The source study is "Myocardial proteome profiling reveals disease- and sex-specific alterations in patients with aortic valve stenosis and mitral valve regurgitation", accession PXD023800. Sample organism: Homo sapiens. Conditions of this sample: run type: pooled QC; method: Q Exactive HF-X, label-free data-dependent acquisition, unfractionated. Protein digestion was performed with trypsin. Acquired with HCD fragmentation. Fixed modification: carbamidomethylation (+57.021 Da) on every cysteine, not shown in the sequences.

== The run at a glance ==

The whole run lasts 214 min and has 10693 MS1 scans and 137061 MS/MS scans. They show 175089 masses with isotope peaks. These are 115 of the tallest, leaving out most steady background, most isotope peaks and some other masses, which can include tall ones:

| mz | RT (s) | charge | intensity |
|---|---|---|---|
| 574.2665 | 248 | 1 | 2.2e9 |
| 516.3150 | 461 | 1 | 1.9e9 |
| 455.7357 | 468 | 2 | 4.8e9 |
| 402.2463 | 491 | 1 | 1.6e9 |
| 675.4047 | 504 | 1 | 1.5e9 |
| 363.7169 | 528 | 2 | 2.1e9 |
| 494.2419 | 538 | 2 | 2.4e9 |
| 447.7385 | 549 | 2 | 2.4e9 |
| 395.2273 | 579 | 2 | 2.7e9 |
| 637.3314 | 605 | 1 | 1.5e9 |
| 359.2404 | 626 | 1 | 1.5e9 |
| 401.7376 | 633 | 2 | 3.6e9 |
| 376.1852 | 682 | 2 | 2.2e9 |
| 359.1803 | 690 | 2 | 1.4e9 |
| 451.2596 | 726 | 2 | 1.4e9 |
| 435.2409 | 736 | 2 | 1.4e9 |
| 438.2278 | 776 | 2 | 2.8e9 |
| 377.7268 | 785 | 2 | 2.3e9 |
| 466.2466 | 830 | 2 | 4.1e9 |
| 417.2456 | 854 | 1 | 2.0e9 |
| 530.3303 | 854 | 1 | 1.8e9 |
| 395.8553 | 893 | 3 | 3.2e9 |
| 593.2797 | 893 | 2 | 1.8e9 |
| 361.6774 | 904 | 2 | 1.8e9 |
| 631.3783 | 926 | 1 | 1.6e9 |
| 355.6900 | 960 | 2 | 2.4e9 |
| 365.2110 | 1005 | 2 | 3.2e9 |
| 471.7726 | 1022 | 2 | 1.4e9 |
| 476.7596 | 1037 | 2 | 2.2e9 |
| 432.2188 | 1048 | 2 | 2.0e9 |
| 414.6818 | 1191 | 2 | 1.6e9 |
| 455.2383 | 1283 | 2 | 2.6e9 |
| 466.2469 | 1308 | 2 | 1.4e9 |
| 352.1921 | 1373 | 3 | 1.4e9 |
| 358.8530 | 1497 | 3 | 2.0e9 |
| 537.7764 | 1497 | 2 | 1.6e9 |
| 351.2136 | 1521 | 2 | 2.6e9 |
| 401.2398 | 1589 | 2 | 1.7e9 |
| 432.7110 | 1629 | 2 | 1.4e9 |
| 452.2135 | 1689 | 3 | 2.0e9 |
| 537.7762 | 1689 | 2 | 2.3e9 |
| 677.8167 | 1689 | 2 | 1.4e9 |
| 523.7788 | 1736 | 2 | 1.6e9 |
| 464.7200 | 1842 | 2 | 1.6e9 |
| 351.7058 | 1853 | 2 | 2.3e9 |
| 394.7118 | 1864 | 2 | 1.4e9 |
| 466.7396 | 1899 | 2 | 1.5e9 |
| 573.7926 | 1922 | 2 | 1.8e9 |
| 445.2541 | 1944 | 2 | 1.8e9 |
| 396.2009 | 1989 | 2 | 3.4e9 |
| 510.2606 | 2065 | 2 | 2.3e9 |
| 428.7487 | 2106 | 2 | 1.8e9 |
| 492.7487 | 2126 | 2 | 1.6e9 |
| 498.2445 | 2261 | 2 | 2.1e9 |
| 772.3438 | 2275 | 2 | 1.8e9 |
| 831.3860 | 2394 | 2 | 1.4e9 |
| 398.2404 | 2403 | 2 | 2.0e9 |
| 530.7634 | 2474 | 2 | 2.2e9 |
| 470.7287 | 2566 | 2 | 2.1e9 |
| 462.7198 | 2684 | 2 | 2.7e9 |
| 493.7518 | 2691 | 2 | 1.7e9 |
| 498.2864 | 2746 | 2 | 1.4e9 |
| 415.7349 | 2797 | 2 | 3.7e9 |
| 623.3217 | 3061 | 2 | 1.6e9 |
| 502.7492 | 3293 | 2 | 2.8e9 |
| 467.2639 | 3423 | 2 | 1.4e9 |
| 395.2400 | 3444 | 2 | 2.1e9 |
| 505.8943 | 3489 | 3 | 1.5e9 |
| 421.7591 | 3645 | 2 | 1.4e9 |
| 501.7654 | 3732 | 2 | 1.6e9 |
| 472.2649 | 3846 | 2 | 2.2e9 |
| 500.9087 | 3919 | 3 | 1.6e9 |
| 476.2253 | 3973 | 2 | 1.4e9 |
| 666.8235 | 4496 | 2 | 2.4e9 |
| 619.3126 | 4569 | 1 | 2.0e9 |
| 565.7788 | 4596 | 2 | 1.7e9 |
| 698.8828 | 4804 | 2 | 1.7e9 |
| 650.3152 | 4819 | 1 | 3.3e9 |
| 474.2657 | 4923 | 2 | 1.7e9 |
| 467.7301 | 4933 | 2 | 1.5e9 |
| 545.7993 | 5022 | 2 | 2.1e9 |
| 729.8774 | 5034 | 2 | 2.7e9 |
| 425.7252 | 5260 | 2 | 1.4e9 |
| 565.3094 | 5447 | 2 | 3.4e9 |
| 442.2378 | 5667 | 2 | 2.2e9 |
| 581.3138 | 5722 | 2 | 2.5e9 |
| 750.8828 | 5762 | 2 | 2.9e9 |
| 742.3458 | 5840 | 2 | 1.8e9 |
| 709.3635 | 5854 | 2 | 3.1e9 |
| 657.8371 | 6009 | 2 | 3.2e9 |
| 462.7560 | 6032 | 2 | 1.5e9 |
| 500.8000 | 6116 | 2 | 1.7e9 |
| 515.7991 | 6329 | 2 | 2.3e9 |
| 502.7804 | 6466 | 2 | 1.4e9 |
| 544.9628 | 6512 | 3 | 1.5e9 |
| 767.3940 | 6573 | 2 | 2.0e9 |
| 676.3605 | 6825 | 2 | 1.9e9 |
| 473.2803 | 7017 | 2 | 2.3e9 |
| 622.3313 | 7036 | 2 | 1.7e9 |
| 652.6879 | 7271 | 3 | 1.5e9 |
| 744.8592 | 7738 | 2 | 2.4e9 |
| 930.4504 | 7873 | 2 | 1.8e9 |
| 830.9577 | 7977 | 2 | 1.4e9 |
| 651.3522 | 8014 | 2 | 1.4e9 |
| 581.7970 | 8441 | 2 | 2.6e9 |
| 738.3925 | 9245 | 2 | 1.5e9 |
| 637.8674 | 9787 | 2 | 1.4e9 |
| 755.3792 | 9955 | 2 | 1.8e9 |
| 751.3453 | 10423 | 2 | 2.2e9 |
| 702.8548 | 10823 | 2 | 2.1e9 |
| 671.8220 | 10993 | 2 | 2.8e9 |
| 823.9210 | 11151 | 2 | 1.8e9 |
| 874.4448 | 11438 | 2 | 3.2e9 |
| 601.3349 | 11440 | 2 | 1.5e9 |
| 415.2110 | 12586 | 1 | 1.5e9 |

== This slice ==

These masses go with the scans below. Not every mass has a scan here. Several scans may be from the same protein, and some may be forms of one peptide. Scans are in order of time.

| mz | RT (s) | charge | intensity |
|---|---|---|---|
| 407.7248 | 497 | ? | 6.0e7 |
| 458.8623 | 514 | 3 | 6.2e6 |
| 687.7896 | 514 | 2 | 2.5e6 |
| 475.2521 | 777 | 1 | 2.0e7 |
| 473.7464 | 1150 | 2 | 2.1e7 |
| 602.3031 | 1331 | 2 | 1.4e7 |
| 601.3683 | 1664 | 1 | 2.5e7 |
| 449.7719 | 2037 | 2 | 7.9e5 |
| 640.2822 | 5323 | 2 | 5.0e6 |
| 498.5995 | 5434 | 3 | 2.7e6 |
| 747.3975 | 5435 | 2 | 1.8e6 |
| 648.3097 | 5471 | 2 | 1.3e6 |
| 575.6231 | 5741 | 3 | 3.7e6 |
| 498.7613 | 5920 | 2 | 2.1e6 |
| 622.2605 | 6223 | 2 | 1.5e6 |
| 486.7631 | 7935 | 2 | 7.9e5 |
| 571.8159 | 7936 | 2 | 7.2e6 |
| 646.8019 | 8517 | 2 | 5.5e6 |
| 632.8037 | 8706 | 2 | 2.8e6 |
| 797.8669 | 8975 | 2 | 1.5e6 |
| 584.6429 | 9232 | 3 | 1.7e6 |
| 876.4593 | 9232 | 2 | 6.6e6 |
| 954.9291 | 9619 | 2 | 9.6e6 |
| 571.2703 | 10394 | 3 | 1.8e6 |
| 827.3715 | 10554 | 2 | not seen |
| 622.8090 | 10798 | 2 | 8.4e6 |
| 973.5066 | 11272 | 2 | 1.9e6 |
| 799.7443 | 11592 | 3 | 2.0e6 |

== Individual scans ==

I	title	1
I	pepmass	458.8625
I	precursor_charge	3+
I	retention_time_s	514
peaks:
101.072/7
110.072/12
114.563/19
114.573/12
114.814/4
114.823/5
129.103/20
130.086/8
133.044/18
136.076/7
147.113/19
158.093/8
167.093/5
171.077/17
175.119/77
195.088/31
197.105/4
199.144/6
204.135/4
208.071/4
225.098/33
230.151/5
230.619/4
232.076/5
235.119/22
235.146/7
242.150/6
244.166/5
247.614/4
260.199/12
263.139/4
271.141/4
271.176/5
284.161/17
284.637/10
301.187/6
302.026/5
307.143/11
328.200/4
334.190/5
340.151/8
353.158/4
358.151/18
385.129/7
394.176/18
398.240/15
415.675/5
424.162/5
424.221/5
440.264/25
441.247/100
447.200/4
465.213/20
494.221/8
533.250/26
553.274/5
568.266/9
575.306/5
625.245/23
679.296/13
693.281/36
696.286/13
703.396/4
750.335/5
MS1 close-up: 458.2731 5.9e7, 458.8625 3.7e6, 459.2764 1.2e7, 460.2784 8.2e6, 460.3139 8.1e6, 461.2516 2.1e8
Peak labels: [(147.113, "y1 +K"), (307.143, "y2 +C"), (394.176, "y3 +S"), (465.213, "y4 +A"), (625.245, "y5 +C"), (696.286, "y6 +A"), (235.119, "b2 +PH"), (334.190, "b3 +V"), (494.221, "b4 +C"), (247.614, "b4++"), (679.296, "b6 +GQ"), (340.151, "b6++"), (750.335, "b7 +A"), (129.103, "y1-H2O"), (130.086, "y1-NH3"), (447.200, "y4-H2O"), (101.072, "immonium Q"), (110.072, "immonium H"), (133.044, "immonium C(cam)")]
Suggested sequence: PHVCGQACASCK
Conf.: almost certain
Not ruled out: none found
From: Laminin subunit alpha-5 (LAMA5, O15230)

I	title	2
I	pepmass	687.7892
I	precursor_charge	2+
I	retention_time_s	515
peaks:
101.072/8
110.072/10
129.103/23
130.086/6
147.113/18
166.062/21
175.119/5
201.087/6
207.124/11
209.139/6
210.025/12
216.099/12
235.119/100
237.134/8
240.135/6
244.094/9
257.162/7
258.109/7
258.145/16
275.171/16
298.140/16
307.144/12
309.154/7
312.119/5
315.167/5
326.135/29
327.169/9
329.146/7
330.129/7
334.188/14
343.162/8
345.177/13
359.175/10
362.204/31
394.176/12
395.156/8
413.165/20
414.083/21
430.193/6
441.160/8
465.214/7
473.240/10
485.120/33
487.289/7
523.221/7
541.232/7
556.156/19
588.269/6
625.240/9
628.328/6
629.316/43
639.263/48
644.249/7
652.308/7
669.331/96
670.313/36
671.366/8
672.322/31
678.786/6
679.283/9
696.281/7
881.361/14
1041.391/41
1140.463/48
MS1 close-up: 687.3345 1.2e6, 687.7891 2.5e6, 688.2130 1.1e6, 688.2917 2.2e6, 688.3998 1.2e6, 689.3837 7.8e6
The same neutral mass as scan 1, in a different charge state and at about the same time. The peaks in common include scan 1's b2, b3, y1, y2, y3, y4, y5 and y6.
Peak labels: [(147.113, "y1 +K"), (307.144, "y2 +C"), (394.176, "y3 +S"), (465.214, "y4 +A"), (625.240, "y5 +C"), (696.281, "y6 +A"), (881.361, "y8 +GQ"), (1041.391, "y9 +C"), (1140.463, "y10 +V"), (639.263, "y11++ +H"), (235.119, "b2 +PH"), (334.188, "b3 +V"), (129.103, "y1-H2O"), (130.086, "y1-NH3"), (207.124, "a2"), (678.786, "precursor-H2O++"), (679.283, "precursor-NH3++"), (101.072, "immonium Q"), (110.072, "immonium H")]
Suggested sequence: PHVCGQACASCK
Conf.: almost certain
Not ruled out: none found
From: Laminin subunit alpha-5 (LAMA5, O15230)

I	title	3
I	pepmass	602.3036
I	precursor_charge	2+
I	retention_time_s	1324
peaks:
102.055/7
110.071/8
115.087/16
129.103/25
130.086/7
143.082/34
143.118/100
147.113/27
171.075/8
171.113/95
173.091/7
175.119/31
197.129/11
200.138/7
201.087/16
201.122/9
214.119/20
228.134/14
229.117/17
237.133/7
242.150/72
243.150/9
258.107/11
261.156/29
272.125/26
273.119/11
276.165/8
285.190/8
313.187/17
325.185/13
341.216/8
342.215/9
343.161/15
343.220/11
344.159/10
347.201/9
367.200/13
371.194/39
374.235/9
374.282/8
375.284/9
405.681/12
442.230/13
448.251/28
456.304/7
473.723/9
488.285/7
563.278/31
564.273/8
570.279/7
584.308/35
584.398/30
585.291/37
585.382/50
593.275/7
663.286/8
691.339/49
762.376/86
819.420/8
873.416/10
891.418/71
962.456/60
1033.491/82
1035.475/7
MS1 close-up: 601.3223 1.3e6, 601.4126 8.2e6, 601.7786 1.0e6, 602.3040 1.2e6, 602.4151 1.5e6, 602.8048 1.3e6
Peak labels: [(175.119, "y1 +R"), (276.165, "y2 +T"), (347.201, "y3 +A"), (448.251, "y4 +T"), (563.278, "y5 +D"), (691.339, "y6 +Q"), (762.376, "y7 +A"), (891.418, "y8 +E"), (962.456, "y9 +A"), (1033.491, "y10 +A"), (171.113, "b2 +AV"), (242.150, "b3 +A"), (313.187, "b4 +A"), (442.230, "b5 +E"), (143.118, "a2"), (285.190, "a4"), (115.087, "AA-CO internal"), (143.082, "AA internal"), (173.091, "TA internal"), (201.087, "AE internal"), (272.125, "AAE internal"), (343.161, "AAEA internal"), (371.194, "VAAE internal"), (102.055, "immonium E")]
Suggested sequence: AVAAEAQDTATR
Conf.: almost certain
Not ruled out: none found
From: Laminin subunit alpha-5 (LAMA5, O15230)

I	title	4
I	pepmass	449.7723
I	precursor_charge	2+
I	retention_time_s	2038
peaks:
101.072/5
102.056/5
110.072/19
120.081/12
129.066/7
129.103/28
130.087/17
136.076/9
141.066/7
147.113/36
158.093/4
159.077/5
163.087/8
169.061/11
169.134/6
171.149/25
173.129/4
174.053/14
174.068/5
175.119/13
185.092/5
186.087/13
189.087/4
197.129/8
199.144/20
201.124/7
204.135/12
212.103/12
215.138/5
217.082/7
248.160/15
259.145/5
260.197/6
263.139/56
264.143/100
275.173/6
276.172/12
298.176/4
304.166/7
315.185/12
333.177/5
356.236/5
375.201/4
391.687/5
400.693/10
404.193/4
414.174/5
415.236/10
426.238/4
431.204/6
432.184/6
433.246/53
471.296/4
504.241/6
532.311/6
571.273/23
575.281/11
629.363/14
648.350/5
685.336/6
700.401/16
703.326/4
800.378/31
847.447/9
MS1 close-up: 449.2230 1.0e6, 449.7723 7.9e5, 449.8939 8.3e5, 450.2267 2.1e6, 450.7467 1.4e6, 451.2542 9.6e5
Peak labels: [(147.113, "y1 +K"), (204.135, "y2 +G"), (275.173, "y3 +A"), (532.311, "y6 +SAV"), (629.363, "y7 +P"), (315.185, "y7++"), (700.401, "y8 +A"), (199.144, "b2 +VV"), (129.103, "y1-H2O"), (130.087, "y1-NH3"), (171.149, "a2"), (426.238, "PSAVA internal")]
Suggested sequence: VVAPSAVAGK
Conf.: almost certain
Not ruled out: none found
From: NADH dehydrogenase [ubiquinone] 1 beta subcomplex subunit 11, mitochondrial (NDUFB11, Q9NX14)

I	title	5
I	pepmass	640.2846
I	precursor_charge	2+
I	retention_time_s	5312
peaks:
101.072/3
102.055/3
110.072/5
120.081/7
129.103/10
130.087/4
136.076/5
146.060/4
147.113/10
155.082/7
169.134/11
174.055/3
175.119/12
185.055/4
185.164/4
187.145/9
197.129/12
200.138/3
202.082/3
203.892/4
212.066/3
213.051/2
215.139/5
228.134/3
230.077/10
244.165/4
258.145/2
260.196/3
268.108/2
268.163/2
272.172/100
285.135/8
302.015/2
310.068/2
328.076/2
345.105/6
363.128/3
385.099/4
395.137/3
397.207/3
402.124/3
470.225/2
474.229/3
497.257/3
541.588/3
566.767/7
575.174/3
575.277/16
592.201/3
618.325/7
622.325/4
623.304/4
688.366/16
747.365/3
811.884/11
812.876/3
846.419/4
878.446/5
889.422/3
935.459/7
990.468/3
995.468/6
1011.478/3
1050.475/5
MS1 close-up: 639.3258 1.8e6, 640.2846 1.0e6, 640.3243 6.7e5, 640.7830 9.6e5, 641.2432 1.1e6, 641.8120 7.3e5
Peak labels: [(175.119, "y1 +R"), (272.172, "y2 +P"), (474.229, "y4 +SD"), (575.277, "y5 +T"), (688.366, "y6 +L"), (878.446, "y7 +W(+3.99)"), (935.459, "y8 +G"), (1050.475, "y9 +D"), (230.077, "b2 +DN"), (345.105, "b3 +D"), (402.124, "b4 +G"), (592.201, "b5 +W(+3.99)"), (212.066, "b2-H2O"), (213.051, "b2-NH3"), (328.076, "b3-NH3"), (385.099, "b4-NH3"), (575.174, "b5-NH3"), (202.082, "a2"), (187.145, "LT-CO internal"), (197.129, "LT-H2O internal"), (215.139, "LT internal"), (363.128, "DGW(+3.99) internal")]
Suggested sequence: DNDGW(+3.99)LTSDPR
Conf.: highly likely
Not ruled out: none found
From: Fibrinogen beta chain (FGB, P02675)

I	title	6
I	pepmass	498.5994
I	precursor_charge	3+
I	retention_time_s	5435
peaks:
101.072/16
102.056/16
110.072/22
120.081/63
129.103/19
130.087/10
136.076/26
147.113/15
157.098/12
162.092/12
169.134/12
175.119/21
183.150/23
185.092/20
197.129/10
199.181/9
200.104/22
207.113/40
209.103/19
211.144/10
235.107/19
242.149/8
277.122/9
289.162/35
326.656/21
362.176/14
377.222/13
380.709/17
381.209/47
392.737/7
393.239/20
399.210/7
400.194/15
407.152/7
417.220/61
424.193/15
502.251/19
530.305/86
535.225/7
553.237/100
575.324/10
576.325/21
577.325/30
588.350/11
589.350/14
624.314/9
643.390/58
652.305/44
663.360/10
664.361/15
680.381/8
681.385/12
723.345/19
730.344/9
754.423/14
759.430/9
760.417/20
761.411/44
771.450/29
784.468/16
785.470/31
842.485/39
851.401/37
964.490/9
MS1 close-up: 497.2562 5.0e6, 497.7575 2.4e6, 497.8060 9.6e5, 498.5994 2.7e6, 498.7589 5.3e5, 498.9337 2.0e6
Peak labels: [(175.119, "y1 +R"), (289.162, "y3 +GG"), (417.220, "y4 +Q"), (530.305, "y5 +I"), (643.390, "y6 +L"), (771.450, "y7 +Q"), (842.485, "y8 +A"), (209.103, "b2 +HA"), (424.193, "b4 +TN"), (553.237, "b5 +E"), (277.122, "b5++"), (652.305, "b6 +V"), (326.656, "b6++"), (723.345, "b7 +A"), (362.176, "b7++"), (851.401, "b8 +Q"), (964.490, "b9 +L"), (399.210, "y4-H2O"), (400.194, "y4-NH3"), (754.423, "y7-NH3"), (535.225, "b5-H2O"), (624.314, "a6"), (200.104, "AQ internal"), (242.149, "QL internal"), (101.072, "immonium Q"), (102.056, "immonium E"), (110.072, "immonium H")]
Suggested sequence: HATNEVAQLIQGGR
Conf.: almost certain
Not ruled out: none found
From: Mitochondrial pyruvate carrier 1 (MPC1, Q9Y5U8)

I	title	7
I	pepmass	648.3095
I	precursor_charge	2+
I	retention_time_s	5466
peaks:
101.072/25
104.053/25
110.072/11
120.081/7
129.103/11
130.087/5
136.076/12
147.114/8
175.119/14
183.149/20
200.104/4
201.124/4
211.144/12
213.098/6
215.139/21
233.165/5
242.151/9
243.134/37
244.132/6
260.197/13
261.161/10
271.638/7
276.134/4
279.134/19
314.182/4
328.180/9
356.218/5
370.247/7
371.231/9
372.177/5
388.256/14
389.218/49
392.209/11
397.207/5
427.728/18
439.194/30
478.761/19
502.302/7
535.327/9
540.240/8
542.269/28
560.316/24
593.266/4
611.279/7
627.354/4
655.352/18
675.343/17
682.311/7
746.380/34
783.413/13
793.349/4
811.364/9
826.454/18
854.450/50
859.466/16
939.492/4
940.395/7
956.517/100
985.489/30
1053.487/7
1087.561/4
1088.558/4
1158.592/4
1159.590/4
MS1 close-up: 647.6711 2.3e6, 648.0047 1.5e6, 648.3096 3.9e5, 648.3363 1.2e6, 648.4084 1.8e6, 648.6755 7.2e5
Peak labels: [(213.098, "y2 +GH"), (439.194, "y4 +PE"), (540.240, "y5 +T"), (611.279, "y6 +A"), (682.311, "y7 +A"), (811.364, "y8 +E"), (940.395, "y9 +E"), (1053.487, "y10 +L"), (243.134, "b2 +LE"), (356.218, "b3 +L"), (593.266, "y6-H2O"), (793.349, "y8-H2O"), (215.139, "a2"), (110.072, "immonium H")]
Suggested sequence: LELEEAATPEGH
Conf.: almost certain
Not ruled out: none found
From: Laminin subunit alpha-5 (LAMA5, O15230)

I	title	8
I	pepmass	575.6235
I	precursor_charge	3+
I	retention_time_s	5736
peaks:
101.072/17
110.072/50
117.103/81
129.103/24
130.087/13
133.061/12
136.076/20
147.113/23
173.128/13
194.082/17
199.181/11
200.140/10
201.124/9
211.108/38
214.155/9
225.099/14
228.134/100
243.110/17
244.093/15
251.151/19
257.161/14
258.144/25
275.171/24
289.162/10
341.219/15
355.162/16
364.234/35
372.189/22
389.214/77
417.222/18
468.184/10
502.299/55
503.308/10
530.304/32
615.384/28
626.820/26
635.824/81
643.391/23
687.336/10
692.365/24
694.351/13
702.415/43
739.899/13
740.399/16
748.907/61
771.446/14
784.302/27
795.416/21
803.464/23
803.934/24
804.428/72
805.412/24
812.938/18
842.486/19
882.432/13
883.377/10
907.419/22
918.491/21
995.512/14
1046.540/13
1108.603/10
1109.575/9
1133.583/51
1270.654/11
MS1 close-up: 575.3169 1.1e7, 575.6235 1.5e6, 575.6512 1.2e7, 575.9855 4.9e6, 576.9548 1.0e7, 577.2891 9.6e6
Against scan 6, this peptide measures about 231.07 Da heavier. Shared peaks include scan 6's y3, y4, y5, y6, y7 and y8. Moved by the same mass: scan 6's b5 to 784.302 (b7 here), b6 to 883.377 (b8 here).
Peak labels: [(289.162, "y3 +GGR"), (417.222, "y4 +Q"), (530.304, "y5 +I"), (643.391, "y6 +L"), (771.446, "y7 +Q"), (842.486, "y8 +A"), (784.302, "b7"), (883.377, "b8 +V"), (101.072, "immonium Q"), (110.072, "immonium H")]
Suggested sequence: ACHATNEVAQLIQGGR
Conf.: highly likely
Not ruled out: none found
From: Mitochondrial pyruvate carrier 1 (MPC1, Q9Y5U8)

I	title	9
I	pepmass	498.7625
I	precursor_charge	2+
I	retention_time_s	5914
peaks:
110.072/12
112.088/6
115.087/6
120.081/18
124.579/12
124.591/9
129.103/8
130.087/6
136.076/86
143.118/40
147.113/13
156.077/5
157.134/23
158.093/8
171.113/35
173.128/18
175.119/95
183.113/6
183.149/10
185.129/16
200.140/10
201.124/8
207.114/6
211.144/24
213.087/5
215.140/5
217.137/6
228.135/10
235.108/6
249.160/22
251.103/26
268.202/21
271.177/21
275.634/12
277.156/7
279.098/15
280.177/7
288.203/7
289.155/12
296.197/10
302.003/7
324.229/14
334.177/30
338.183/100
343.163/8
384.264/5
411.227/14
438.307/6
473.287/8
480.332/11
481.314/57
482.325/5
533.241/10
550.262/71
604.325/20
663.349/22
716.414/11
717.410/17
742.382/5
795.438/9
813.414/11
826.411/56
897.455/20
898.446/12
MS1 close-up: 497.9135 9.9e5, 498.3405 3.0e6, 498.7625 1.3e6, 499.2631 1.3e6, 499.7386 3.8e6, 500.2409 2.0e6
Peak labels: [(175.119, "y1 +R"), (338.183, "y2 +Y"), (550.262, "y4 +PD"), (275.634, "y4++"), (663.349, "y5 +L"), (826.411, "y6 +Y"), (897.455, "y7 +A"), (171.113, "b2 +VA"), (334.177, "b3 +Y"), (158.093, "y1-NH3"), (533.241, "y4-NH3"), (143.118, "a2"), (183.149, "LP-CO internal"), (207.114, "AY-CO internal"), (211.144, "LP internal"), (213.087, "PD internal"), (235.108, "AY internal"), (249.160, "YL-CO internal"), (251.103, "DY-CO internal"), (277.156, "YL internal"), (279.098, "DY internal"), (112.088, "immonium R-NH3"), (136.076, "immonium Y")]
Suggested sequence: VAYLPDYR
Conf.: almost certain
Not ruled out: none found
From: NADH dehydrogenase [ubiquinone] 1 beta subcomplex subunit 11, mitochondrial (NDUFB11, Q9NX14)

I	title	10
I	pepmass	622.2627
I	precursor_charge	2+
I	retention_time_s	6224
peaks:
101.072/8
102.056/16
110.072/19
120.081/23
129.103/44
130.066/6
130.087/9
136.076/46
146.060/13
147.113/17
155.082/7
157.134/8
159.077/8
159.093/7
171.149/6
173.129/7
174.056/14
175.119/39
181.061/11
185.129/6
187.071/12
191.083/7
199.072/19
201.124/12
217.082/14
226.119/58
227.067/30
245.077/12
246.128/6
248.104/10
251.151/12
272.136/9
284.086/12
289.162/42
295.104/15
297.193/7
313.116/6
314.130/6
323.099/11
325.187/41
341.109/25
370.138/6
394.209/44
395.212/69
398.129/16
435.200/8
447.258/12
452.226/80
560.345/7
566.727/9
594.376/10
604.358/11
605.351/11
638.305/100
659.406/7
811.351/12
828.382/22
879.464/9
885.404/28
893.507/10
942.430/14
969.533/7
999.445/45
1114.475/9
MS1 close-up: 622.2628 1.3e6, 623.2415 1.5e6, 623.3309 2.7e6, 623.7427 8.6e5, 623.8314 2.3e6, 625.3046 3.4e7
Peak labels: [(175.119, "y1 +R"), (289.162, "y2 +N"), (452.226, "y3 +Y"), (638.305, "y4 +W"), (828.382, "y5 +W(+3.99)"), (885.404, "y6 +G"), (942.430, "y7 +G"), (999.445, "y8 +G"), (1114.475, "y9 +D"), (245.077, "b2 +ED"), (272.136, "y2-NH3"), (435.200, "y3-NH3"), (811.351, "y5-NH3"), (227.067, "b2-H2O"), (284.086, "b3-H2O"), (341.109, "b4-H2O"), (398.129, "b5-H2O"), (102.056, "a1"), (217.082, "a2"), (248.104, "GW(+3.99) internal"), (136.076, "immonium Y"), (159.093, "immonium W")]
Suggested sequence: EDGGGW(+3.99)WYNR
Conf.: highly likely
Not ruled out: none found
From: Fibrinogen beta chain (FGB, P02675)

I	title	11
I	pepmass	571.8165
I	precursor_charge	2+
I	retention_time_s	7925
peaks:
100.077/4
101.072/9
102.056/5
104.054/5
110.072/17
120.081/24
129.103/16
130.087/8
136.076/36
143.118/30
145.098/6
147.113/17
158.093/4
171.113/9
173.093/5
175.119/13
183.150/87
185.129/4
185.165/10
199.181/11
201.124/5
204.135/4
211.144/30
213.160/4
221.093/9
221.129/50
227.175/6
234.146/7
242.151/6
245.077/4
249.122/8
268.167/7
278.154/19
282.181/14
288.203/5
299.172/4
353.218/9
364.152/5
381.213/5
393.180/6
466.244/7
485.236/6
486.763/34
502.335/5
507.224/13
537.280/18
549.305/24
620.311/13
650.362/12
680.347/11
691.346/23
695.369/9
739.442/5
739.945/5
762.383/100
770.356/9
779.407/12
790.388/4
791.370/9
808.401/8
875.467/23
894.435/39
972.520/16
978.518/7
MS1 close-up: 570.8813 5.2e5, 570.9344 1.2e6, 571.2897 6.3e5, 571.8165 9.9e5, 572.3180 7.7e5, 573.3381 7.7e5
Peak labels: [(147.113, "y1 +K"), (278.154, "y2 +M"), (393.180, "y3 +D"), (507.224, "y4 +N"), (620.311, "y5 +I"), (691.346, "y6 +A"), (762.383, "y7 +A"), (875.467, "y8 +I"), (972.520, "y9 +P"), (486.763, "y9++"), (171.113, "b2 +GL"), (268.167, "b3 +P"), (129.103, "y1-H2O"), (130.087, "y1-NH3"), (978.518, "b10-H2O"), (143.118, "a2"), (282.181, "PIA internal"), (299.172, "AIN internal"), (353.218, "PIAA internal"), (104.054, "immonium M")]
Suggested sequence: GLPIAAINDMK
Conf.: almost certain
Not ruled out: none found
From: Mitochondrial pyruvate carrier 1 (MPC1, Q9Y5U8)

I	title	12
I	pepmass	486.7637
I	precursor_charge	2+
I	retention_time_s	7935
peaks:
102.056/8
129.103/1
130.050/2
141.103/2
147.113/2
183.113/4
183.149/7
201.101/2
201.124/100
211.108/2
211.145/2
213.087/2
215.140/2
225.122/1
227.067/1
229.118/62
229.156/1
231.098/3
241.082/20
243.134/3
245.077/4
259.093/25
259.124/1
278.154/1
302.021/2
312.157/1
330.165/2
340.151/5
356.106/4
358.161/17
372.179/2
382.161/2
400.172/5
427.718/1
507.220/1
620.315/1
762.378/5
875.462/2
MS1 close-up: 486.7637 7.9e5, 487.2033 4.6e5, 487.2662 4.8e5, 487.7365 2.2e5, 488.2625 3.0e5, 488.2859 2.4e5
Against scan 11, the neutral mass is about 170.11 Da lighter. The two peak together, so the shorter may have broken off the longer in the ion source. Shared peaks include that scan's y1, y2, y4, y5, y7 and y8.
Peak labels: [(147.113, "y1 +K"), (278.154, "y2 +M"), (507.220, "y4 +ND"), (620.315, "y5 +I"), (762.378, "y7 +AA"), (875.462, "y8 +I"), (211.145, "b2 +PI"), (129.103, "y1-H2O"), (183.149, "a2")]
Suggested sequence: PIAAINDMK
Conf.: highly likely
Not ruled out: none found
From: Mitochondrial pyruvate carrier 1 (MPC1, Q9Y5U8)

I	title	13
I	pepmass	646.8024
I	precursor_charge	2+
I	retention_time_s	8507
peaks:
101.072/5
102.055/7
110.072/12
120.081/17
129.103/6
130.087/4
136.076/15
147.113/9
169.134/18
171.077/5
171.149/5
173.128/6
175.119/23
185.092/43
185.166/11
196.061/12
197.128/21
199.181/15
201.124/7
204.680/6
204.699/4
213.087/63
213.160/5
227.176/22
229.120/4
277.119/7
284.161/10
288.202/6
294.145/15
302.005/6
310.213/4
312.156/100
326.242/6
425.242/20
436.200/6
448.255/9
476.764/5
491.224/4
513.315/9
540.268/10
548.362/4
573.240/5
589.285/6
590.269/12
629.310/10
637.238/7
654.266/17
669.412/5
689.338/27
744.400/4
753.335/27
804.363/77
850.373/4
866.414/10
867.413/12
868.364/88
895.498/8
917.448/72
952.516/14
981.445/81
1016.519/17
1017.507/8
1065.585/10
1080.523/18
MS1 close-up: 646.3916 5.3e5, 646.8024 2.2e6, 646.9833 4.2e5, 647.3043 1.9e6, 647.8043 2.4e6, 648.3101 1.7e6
Peak labels: [(175.119, "y1 +R"), (436.200, "y3 +NM(+15.99)"), (654.266, "y4 +W(+31.99)"), (753.335, "y5 +V"), (868.364, "y6 +D"), (981.445, "y7 +L"), (491.224, "y7++"), (1080.523, "y8 +V"), (589.285, "y9++ +P"), (213.087, "b2 +DP"), (312.156, "b3 +V"), (425.242, "b4 +L"), (540.268, "b5 +D"), (590.269, "y4-CH4SO"), (637.238, "y4-NH3"), (689.338, "y5-CH4SO"), (804.363, "y6-CH4SO"), (917.448, "y7-CH4SO"), (1016.519, "y8-CH4SO"), (294.145, "b3-H2O"), (185.092, "a2"), (284.161, "a3"), (169.134, "PV-CO internal"), (185.166, "VL-CO internal"), (197.128, "PV internal"), (201.124, "LD-CO internal"), (213.160, "VL internal"), (229.120, "LD internal"), (310.213, "PVL internal")]
Suggested sequence: DPVLDVW(+31.99)NM(+15.99)R
Conf.: highly likely
Not ruled out: none found
From: NADH dehydrogenase [ubiquinone] 1 beta subcomplex subunit 11, mitochondrial (NDUFB11, Q9NX14)

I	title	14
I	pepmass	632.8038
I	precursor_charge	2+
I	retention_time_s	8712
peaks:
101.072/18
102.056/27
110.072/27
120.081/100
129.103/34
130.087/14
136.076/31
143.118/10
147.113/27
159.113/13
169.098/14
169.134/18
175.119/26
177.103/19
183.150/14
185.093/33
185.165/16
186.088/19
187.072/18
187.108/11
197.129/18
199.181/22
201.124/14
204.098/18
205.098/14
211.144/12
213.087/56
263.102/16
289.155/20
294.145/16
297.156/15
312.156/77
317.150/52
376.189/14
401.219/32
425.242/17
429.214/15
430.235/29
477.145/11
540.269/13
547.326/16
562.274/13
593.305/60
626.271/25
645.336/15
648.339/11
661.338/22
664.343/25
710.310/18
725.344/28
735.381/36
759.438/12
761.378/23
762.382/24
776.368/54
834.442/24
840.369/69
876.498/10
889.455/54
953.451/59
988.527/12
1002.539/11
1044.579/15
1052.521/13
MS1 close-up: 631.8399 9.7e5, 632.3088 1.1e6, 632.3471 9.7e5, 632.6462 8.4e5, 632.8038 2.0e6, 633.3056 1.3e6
Relative to scan 13, this peptide measures about 28.00 Da lighter. Recurring here: that scan's b2, b3, b4, b5 and y1. Shifted by that mass: that scan's y4 to 626.271, y5 to 725.344, y6 to 840.369, y7 to 953.451, y8 to 1052.521.
Peak labels: [(175.119, "y1 +R"), (626.271, "y4 +W(+3.99)NM(+15.99)"), (725.344, "y5 +V"), (840.369, "y6 +D"), (953.451, "y7 +L"), (1052.521, "y8 +V"), (213.087, "b2 +DP"), (312.156, "b3 +V"), (425.242, "b4 +L"), (540.269, "b5 +D"), (562.274, "y4-CH4SO"), (661.338, "y5-CH4SO"), (776.368, "y6-CH4SO"), (889.455, "y7-CH4SO"), (988.527, "y8-CH4SO"), (294.145, "b3-H2O"), (185.093, "a2")]
Suggested sequence: DPVLDVW(+3.99)NM(+15.99)R
Conf.: highly likely
Not ruled out: none found
From: NADH dehydrogenase [ubiquinone] 1 beta subcomplex subunit 11, mitochondrial (NDUFB11, Q9NX14)

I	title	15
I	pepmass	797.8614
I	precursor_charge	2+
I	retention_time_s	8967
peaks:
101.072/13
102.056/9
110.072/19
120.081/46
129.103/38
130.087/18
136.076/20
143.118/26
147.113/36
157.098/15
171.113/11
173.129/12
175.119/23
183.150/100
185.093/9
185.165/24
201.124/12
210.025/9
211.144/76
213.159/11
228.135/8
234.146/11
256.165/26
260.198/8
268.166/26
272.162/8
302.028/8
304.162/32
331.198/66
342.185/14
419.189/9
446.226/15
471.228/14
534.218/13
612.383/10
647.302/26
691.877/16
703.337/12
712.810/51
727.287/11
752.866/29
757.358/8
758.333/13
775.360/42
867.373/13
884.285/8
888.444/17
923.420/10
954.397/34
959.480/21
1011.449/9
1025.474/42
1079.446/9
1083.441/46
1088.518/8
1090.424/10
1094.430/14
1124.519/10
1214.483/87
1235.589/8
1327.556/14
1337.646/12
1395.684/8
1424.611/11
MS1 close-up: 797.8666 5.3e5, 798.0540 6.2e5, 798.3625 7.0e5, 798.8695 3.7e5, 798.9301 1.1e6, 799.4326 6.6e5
Peak labels: [(147.113, "y1 +K"), (234.146, "y2 +S"), (331.198, "y3 +P"), (446.226, "y4 +D"), (867.373, "y7 +NCF"), (954.397, "y8 +S"), (1083.441, "y9 +E"), (1214.483, "y10 +M"), (1327.556, "y11 +I"), (1424.611, "y12 +P"), (712.810, "y12++"), (171.113, "b2 +GL"), (268.166, "b3 +P"), (129.103, "y1-H2O"), (130.087, "y1-NH3"), (143.118, "a2"), (342.185, "PIM internal"), (471.228, "PIME internal"), (102.056, "immonium E"), (120.081, "immonium F")]
Suggested sequence: GLPIMESNCFDPSK
Conf.: highly likely
Not ruled out: none found
From: NADH dehydrogenase [ubiquinone] 1 beta subcomplex subunit 11, mitochondrial (NDUFB11, Q9NX14)

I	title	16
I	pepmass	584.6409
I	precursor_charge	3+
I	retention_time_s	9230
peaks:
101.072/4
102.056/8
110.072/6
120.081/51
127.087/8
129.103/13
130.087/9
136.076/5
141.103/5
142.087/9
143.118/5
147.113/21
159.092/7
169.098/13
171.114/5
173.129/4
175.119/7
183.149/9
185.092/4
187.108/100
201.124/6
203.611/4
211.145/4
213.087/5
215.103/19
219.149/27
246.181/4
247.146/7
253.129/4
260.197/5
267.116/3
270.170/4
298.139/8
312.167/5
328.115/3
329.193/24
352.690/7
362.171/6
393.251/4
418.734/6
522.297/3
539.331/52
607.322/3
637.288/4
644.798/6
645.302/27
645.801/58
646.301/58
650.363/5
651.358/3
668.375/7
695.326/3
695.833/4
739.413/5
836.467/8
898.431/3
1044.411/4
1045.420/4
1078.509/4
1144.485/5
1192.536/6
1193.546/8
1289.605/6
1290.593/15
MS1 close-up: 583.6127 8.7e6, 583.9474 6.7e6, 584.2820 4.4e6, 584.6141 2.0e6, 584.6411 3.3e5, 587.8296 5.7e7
Peak labels: [(175.119, "y1 +R"), (329.193, "y3 +PG"), (539.331, "y5 +PI"), (270.170, "y5++"), (668.375, "y6 +E"), (739.413, "y7 +A"), (836.467, "y8 +P"), (418.734, "y8++"), (201.124, "b2 +LS"), (312.167, "y3-NH3"), (522.297, "y5-NH3"), (650.363, "y6-H2O"), (898.431, "b9-H2O"), (173.129, "a2"), (101.072, "immonium Q"), (102.056, "immonium E"), (159.092, "immonium W")]
Suggested sequence: LSWSQLGGSPAEPIPGR
Conf.: highly likely
Not ruled out: none found
From: Basal cell adhesion molecule (BCAM, P50895)

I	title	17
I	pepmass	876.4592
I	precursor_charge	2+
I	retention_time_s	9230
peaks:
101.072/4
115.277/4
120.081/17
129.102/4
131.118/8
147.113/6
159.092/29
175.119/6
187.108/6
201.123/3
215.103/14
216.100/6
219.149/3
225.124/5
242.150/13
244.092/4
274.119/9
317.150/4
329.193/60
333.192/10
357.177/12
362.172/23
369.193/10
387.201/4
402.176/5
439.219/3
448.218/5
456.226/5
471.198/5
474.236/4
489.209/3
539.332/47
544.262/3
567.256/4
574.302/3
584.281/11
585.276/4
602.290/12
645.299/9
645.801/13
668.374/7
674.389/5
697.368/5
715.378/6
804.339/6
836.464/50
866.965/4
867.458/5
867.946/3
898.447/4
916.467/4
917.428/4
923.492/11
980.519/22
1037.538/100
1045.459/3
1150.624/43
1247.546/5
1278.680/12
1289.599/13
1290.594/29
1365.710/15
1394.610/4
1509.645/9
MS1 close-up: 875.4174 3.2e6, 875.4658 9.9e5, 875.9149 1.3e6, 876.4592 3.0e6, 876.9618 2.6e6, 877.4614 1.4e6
Same neutral mass as scan 16, in a different charge state and at about the same time. The peaks in common include that scan's b2, y1, y3, y5, y6 and y8.
Peak labels: [(175.119, "y1 +R"), (329.193, "y3 +PG"), (539.332, "y5 +PI"), (668.374, "y6 +E"), (836.464, "y8 +PA"), (923.492, "y9 +S"), (980.519, "y10 +G"), (1037.538, "y11 +G"), (1150.624, "y12 +L"), (1278.680, "y13 +Q"), (1365.710, "y14 +S"), (201.123, "b2 +LS"), (387.201, "b3 +W"), (474.236, "b4 +S"), (602.290, "b5 +Q"), (715.378, "b6 +L"), (369.193, "b3-H2O"), (456.226, "b4-H2O"), (584.281, "b5-H2O"), (697.368, "b6-H2O"), (898.447, "b9-H2O"), (574.302, "a5"), (867.458, "precursor-H2O++"), (867.946, "precursor-NH3++"), (216.100, "SQ internal"), (242.150, "QL internal"), (274.119, "SW internal"), (402.176, "WSQ internal"), (489.209, "SWSQ internal"), (101.072, "immonium Q"), (159.092, "immonium W")]
Suggested sequence: LSWSQLGGSPAEPIPGR
Conf.: almost certain
Not ruled out: none found
From: Basal cell adhesion molecule (BCAM, P50895)

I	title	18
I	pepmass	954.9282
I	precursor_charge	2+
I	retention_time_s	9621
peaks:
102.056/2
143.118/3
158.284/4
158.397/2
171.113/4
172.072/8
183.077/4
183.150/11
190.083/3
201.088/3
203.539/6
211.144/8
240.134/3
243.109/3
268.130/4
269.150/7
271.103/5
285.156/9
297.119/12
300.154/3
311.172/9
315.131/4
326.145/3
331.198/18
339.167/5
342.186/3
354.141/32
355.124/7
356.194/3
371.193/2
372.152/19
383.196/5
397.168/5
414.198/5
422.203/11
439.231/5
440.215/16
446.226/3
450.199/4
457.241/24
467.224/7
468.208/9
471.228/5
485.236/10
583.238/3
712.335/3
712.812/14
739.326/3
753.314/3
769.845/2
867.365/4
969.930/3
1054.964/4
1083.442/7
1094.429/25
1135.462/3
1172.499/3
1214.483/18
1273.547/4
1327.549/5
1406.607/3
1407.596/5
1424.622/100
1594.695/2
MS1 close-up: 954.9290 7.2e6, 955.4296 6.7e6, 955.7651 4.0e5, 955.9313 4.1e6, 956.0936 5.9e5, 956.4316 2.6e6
Compared with scan 15, the neutral mass is about 314.13 Da heavier. Shared peaks include that scan's y3, y4, y7, y9, y10, y12 and y12++. Moved by the same mass: that scan's b2 to 485.236 (b5 here).
Peak labels: [(331.198, "y3 +PSK"), (446.226, "y4 +D"), (867.365, "y7 +NCF"), (1083.442, "y9 +ES"), (1214.483, "y10 +M"), (1424.622, "y12 +PI"), (712.812, "y12++"), (201.088, "b2 +EA"), (315.131, "b3 +N"), (372.152, "b4 +G"), (485.236, "b5 +L"), (1406.607, "y12-H2O"), (1407.596, "y12-NH3"), (183.077, "b2-H2O"), (297.119, "b3-H2O"), (354.141, "b4-H2O"), (355.124, "b4-NH3"), (467.224, "b5-H2O"), (468.208, "b5-NH3"), (102.056, "a1"), (457.241, "a5"), (143.118, "GL-CO internal"), (171.113, "GL internal"), (172.072, "NG internal"), (183.150, "LP-CO internal"), (211.144, "LP internal"), (243.109, "ANG internal"), (285.156, "NGL internal"), (342.186, "PIM internal"), (356.194, "ANGL internal"), (471.228, "PIME internal")]
Suggested sequence: EANGLPIMESNCFDPSK
Conf.: almost certain
Not ruled out: none found
From: NADH dehydrogenase [ubiquinone] 1 beta subcomplex subunit 11, mitochondrial (NDUFB11, Q9NX14)

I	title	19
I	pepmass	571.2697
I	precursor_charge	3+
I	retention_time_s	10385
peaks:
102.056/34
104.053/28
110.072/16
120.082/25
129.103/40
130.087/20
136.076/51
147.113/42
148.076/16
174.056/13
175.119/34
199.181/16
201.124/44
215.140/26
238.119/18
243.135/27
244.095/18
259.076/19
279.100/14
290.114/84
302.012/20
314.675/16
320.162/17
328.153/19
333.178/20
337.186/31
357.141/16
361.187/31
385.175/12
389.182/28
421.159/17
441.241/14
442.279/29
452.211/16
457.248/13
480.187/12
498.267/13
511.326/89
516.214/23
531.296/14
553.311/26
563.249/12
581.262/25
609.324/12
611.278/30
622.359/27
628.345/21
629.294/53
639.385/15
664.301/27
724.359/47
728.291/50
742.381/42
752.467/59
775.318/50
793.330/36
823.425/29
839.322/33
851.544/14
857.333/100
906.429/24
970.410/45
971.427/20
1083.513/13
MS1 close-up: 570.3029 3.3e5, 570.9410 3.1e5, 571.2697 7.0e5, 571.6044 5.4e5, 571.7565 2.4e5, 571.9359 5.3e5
Peak labels: [(147.113, "y1 +K"), (337.186, "y2 +W(+3.99)"), (452.211, "y3 +D"), (581.262, "y4 +E"), (728.291, "y5 +M(+15.99)"), (857.333, "y6 +E"), (970.410, "y7 +I"), (1083.513, "y8 +L"), (516.214, "b5"), (629.294, "b6 +L"), (742.381, "b7 +L"), (129.103, "y1-H2O"), (130.087, "y1-NH3"), (320.162, "y2-NH3"), (563.249, "y4-H2O"), (793.330, "y6-CH4SO"), (839.322, "y6-H2O"), (611.278, "b6-H2O"), (724.359, "b7-H2O"), (328.153, "PTE internal"), (385.175, "GPTE internal"), (102.056, "immonium E"), (104.053, "immonium M")]
Suggested sequence: MGPTELLIEM(+15.99)EDW(+3.99)K
Conf.: highly likely
Not ruled out: none found
From: Fibrinogen beta chain (FGB, P02675)

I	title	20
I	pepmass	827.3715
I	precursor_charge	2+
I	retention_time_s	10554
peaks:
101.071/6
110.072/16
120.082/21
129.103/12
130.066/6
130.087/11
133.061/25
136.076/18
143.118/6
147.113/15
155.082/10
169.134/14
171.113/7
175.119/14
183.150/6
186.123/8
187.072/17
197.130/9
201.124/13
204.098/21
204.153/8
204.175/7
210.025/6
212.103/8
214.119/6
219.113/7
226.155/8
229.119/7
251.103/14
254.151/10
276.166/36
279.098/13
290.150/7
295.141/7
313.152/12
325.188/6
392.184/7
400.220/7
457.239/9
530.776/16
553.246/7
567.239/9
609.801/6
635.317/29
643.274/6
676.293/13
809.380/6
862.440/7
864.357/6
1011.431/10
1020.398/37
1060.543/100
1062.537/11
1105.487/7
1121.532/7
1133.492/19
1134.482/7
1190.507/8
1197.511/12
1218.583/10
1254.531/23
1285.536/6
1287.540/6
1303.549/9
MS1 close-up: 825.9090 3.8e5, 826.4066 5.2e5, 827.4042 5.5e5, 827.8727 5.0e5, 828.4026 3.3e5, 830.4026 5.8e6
Peak labels: [(133.061, "y1 +N"), (204.098, "y2 +A"), (400.220, "y4 +PV"), (457.239, "y5 +G"), (279.098, "b2 +DY"), (392.184, "b3 +L"), (864.357, "b7"), (1011.431, "b8 +F"), (1197.511, "b9 +W"), (1254.531, "b10 +G"), (676.293, "b11++ +P"), (187.072, "y2-NH3"), (251.103, "a2"), (254.151, "GPV internal"), (325.188, "GPVA internal"), (110.072, "immonium H"), (120.082, "immonium F"), (136.076, "immonium Y")]
Suggested sequence: DYLM(+15.99)STHFWGPVAN
Conf.: highly likely
Not ruled out: none found
From: Mitochondrial pyruvate carrier 1 (MPC1, Q9Y5U8)

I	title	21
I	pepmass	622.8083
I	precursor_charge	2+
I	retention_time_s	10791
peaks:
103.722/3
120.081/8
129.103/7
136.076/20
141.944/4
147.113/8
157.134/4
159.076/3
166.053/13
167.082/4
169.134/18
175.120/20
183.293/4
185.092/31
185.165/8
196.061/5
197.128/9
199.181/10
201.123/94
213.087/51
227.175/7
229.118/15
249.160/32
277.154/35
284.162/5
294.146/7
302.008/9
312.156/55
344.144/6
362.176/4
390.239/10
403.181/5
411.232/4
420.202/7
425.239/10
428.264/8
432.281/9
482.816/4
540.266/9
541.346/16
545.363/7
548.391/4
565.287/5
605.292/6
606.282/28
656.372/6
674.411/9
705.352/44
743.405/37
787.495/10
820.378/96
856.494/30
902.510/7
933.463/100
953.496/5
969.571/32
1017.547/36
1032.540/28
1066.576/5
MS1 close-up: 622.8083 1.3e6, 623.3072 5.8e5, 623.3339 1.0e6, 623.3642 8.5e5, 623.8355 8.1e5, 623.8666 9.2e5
Against scan 14, this peptide measures about 19.99 Da lighter. The peaks in common include scan 14's b2, b3, b4, b5 and y1. Moved by the same mass: scan 14's y4 to 606.282, y5 to 705.352, y6 to 820.378, y7 to 933.463, y8 to 1032.540.
Peak labels: [(175.120, "y1 +R"), (420.202, "y3 +NM"), (606.282, "y4 +W"), (705.352, "y5 +V"), (820.378, "y6 +D"), (933.463, "y7 +L"), (1032.540, "y8 +V"), (213.087, "b2 +DP"), (312.156, "b3 +V"), (425.239, "b4 +L"), (540.266, "b5 +D"), (403.181, "y3-NH3"), (294.146, "b3-H2O"), (185.092, "a2"), (284.162, "a3"), (169.134, "PV-CO internal"), (197.128, "PV internal")]
Suggested sequence: DPVLDVWNMR
Conf.: almost certain
Not ruled out: none found
From: NADH dehydrogenase [ubiquinone] 1 beta subcomplex subunit 11, mitochondrial (NDUFB11, Q9NX14)
Looks chimeric with: DIDDLELTLAK (2+), giving y1 147.113, b2 229.118, b3 344.144, y4 432.281, y5 545.363, y6 674.411, y7 787.495, y9 1017.547

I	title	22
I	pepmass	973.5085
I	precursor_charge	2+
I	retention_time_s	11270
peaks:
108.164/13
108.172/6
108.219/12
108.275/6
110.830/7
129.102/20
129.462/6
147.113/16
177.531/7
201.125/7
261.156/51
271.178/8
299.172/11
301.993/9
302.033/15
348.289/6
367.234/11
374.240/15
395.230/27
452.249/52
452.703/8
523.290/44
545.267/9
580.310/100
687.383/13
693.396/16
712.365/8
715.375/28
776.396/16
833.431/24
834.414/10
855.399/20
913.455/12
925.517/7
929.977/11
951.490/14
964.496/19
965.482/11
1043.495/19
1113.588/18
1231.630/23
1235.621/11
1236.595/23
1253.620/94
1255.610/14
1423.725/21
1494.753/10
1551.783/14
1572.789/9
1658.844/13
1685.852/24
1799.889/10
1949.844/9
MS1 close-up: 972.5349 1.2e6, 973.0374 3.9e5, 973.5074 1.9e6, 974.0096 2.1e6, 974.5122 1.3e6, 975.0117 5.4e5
Peak labels: [(147.113, "y1 +K"), (261.156, "b2 +IF"), (374.240, "b3 +I"), (1572.789, "b13"), (1685.852, "b14 +L"), (1799.889, "b15 +N"), (129.102, "y1-H2O"), (776.396, "b7-CH4SO"), (1423.725, "b12-H2O"), (712.365, "b12-H2O++"), (834.414, "b14-H2O++"), (964.496, "precursor-H2O++")]
Suggested sequence: IFITM(+15.99)MSKSVRMMLNK
Conf.: about even
Not ruled out: IFITMM(+15.99)SKSVRMMLNK - less likely; IFITMMSKSVRM(+15.99)MLNK - less likely
The doubt is over which residue is modified.
From: Putative inactive cytochrome P450 family member 4Z2 (CYP4Z2P, Q8N1L4)

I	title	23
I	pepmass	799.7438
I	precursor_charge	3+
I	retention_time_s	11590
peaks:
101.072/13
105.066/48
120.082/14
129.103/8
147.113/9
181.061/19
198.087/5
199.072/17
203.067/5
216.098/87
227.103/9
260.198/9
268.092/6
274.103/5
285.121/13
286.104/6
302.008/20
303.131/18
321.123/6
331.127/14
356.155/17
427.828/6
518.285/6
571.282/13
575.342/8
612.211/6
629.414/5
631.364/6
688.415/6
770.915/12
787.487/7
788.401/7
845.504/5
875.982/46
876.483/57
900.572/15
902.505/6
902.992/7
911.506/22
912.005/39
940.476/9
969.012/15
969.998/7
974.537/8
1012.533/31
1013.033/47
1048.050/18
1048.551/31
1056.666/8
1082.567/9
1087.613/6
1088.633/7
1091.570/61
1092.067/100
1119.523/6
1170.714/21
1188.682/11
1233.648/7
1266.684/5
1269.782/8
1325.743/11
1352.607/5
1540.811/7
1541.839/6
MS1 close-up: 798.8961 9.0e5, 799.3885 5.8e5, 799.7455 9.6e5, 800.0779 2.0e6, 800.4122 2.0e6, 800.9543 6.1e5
Peak labels: [(147.113, "y1 +K"), (260.198, "y2 +I"), (518.285, "y4 +EE"), (631.364, "y5 +L"), (845.504, "y7 +TL"), (974.537, "y8 +E"), (1087.613, "y9 +L"), (1188.682, "y10 +T"), (1325.743, "y11 +H"), (1540.811, "y13 +SQ"), (770.915, "y13++"), (875.982, "y15++ +PL"), (911.506, "y16++ +A"), (969.012, "y17++ +D"), (1012.533, "y18++ +S"), (1048.050, "y19++ +A"), (1091.570, "y20++ +S"), (216.098, "b2 +SQ"), (303.131, "b3 +S"), (940.476, "b18++"), (129.103, "y1-H2O"), (902.505, "y16-H2O++"), (902.992, "y16-NH3++"), (1082.567, "y20-H2O++"), (198.087, "b2-H2O"), (199.072, "b2-NH3"), (285.121, "b3-H2O"), (286.104, "b3-NH3"), (356.155, "b4-H2O"), (274.103, "ASD internal"), (101.072, "immonium Q"), (876.483, "y15++ isotope"), (912.005, "y16++ isotope"), (1013.033, "y18++ isotope"), (1048.551, "y19++ isotope"), (1092.067, "y20++ isotope")]
Suggested sequence: SQSASDAPLSQHTLETLLEEIK
Conf.: almost certain
Not ruled out: none found
From: Isoform 3 of Coronin-6 (CORO6, Q6QEF8-3) (or a close relative)
Looks chimeric with: SDQVNGVLVLSLLDK (2+), giving b2 203.067, b3 331.127, y5 575.342, y8 900.572, y10 1056.666, y11 1170.714, y12 1269.782

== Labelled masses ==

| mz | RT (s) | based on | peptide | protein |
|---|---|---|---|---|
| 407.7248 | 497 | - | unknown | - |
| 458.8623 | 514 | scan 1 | PHVCGQACASCK | LAMA5 |
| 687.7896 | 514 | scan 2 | PHVCGQACASCK | LAMA5 |
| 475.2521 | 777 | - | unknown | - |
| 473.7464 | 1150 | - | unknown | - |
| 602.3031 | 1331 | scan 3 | AVAAEAQDTATR | LAMA5 |
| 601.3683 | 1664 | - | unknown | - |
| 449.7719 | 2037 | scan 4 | VVAPSAVAGK | NDUFB11 |
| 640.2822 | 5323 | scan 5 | DNDGW(+3.99)LTSDPR | FGB |
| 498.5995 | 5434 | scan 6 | HATNEVAQLIQGGR | MPC1 |
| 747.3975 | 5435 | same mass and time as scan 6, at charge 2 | HATNEVAQLIQGGR | MPC1 |
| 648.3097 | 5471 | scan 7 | LELEEAATPEGH | LAMA5 |
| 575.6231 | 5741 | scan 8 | ACHATNEVAQLIQGGR | MPC1 |
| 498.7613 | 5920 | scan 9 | VAYLPDYR | NDUFB11 |
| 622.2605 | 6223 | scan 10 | EDGGGW(+3.99)WYNR | FGB |
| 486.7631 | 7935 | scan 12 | PIAAINDMK | MPC1 |
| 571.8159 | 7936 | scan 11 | GLPIAAINDMK | MPC1 |
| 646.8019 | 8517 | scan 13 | DPVLDVW(+31.99)NM(+15.99)R | NDUFB11 |
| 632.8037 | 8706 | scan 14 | DPVLDVW(+3.99)NM(+15.99)R | NDUFB11 |
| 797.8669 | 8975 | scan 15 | GLPIMESNCFDPSK | NDUFB11 |
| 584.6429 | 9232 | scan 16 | LSWSQLGGSPAEPIPGR | BCAM |
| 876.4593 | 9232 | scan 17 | LSWSQLGGSPAEPIPGR | BCAM |
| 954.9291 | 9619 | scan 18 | EANGLPIMESNCFDPSK | NDUFB11 |
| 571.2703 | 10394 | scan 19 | MGPTELLIEM(+15.99)EDW(+3.99)K | FGB |
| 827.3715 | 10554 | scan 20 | DYLM(+15.99)STHFWGPVAN | MPC1 |
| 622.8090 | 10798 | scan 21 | DPVLDVWNMR | NDUFB11 |
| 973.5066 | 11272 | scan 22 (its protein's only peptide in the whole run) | IFITM(+15.99)MSKSVRMMLNK (site uncertain) | CYP4Z2P (rests on one peptide) |
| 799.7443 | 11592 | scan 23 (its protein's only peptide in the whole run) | SQSASDAPLSQHTLETLLEEIK | CORO6 (or a close relative) (rests on one peptide) |

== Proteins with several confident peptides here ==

- Scans 1, 2, 3 and 7: 3 peptides of Laminin subunit alpha-5 (LAMA5, O15230). These scans cover residues 801-812, 876-887 and 2634-2645 of its 3695 residues.
- Scans 4, 9, 13, 14, 15, 18 and 21: 5 peptides of NADH dehydrogenase [ubiquinone] 1 beta subcomplex subunit 11, mitochondrial (NDUFB11, Q9NX14). These scans cover residues 37-46, 79-88, 106-113 and 130-146 of its 153 residues.
- Scans 5, 10 and 19: 3 peptides of Fibrinogen beta chain (FGB, P02675). These scans cover residues 335-348, 411-421 and 427-436 of its 491 residues.
- Scans 6, 8, 11, 12 and 20: 5 peptides of Mitochondrial pyruvate carrier 1 (MPC1, Q9Y5U8). These scans cover residues 20-33, 35-45 and 82-97 of its 109 residues.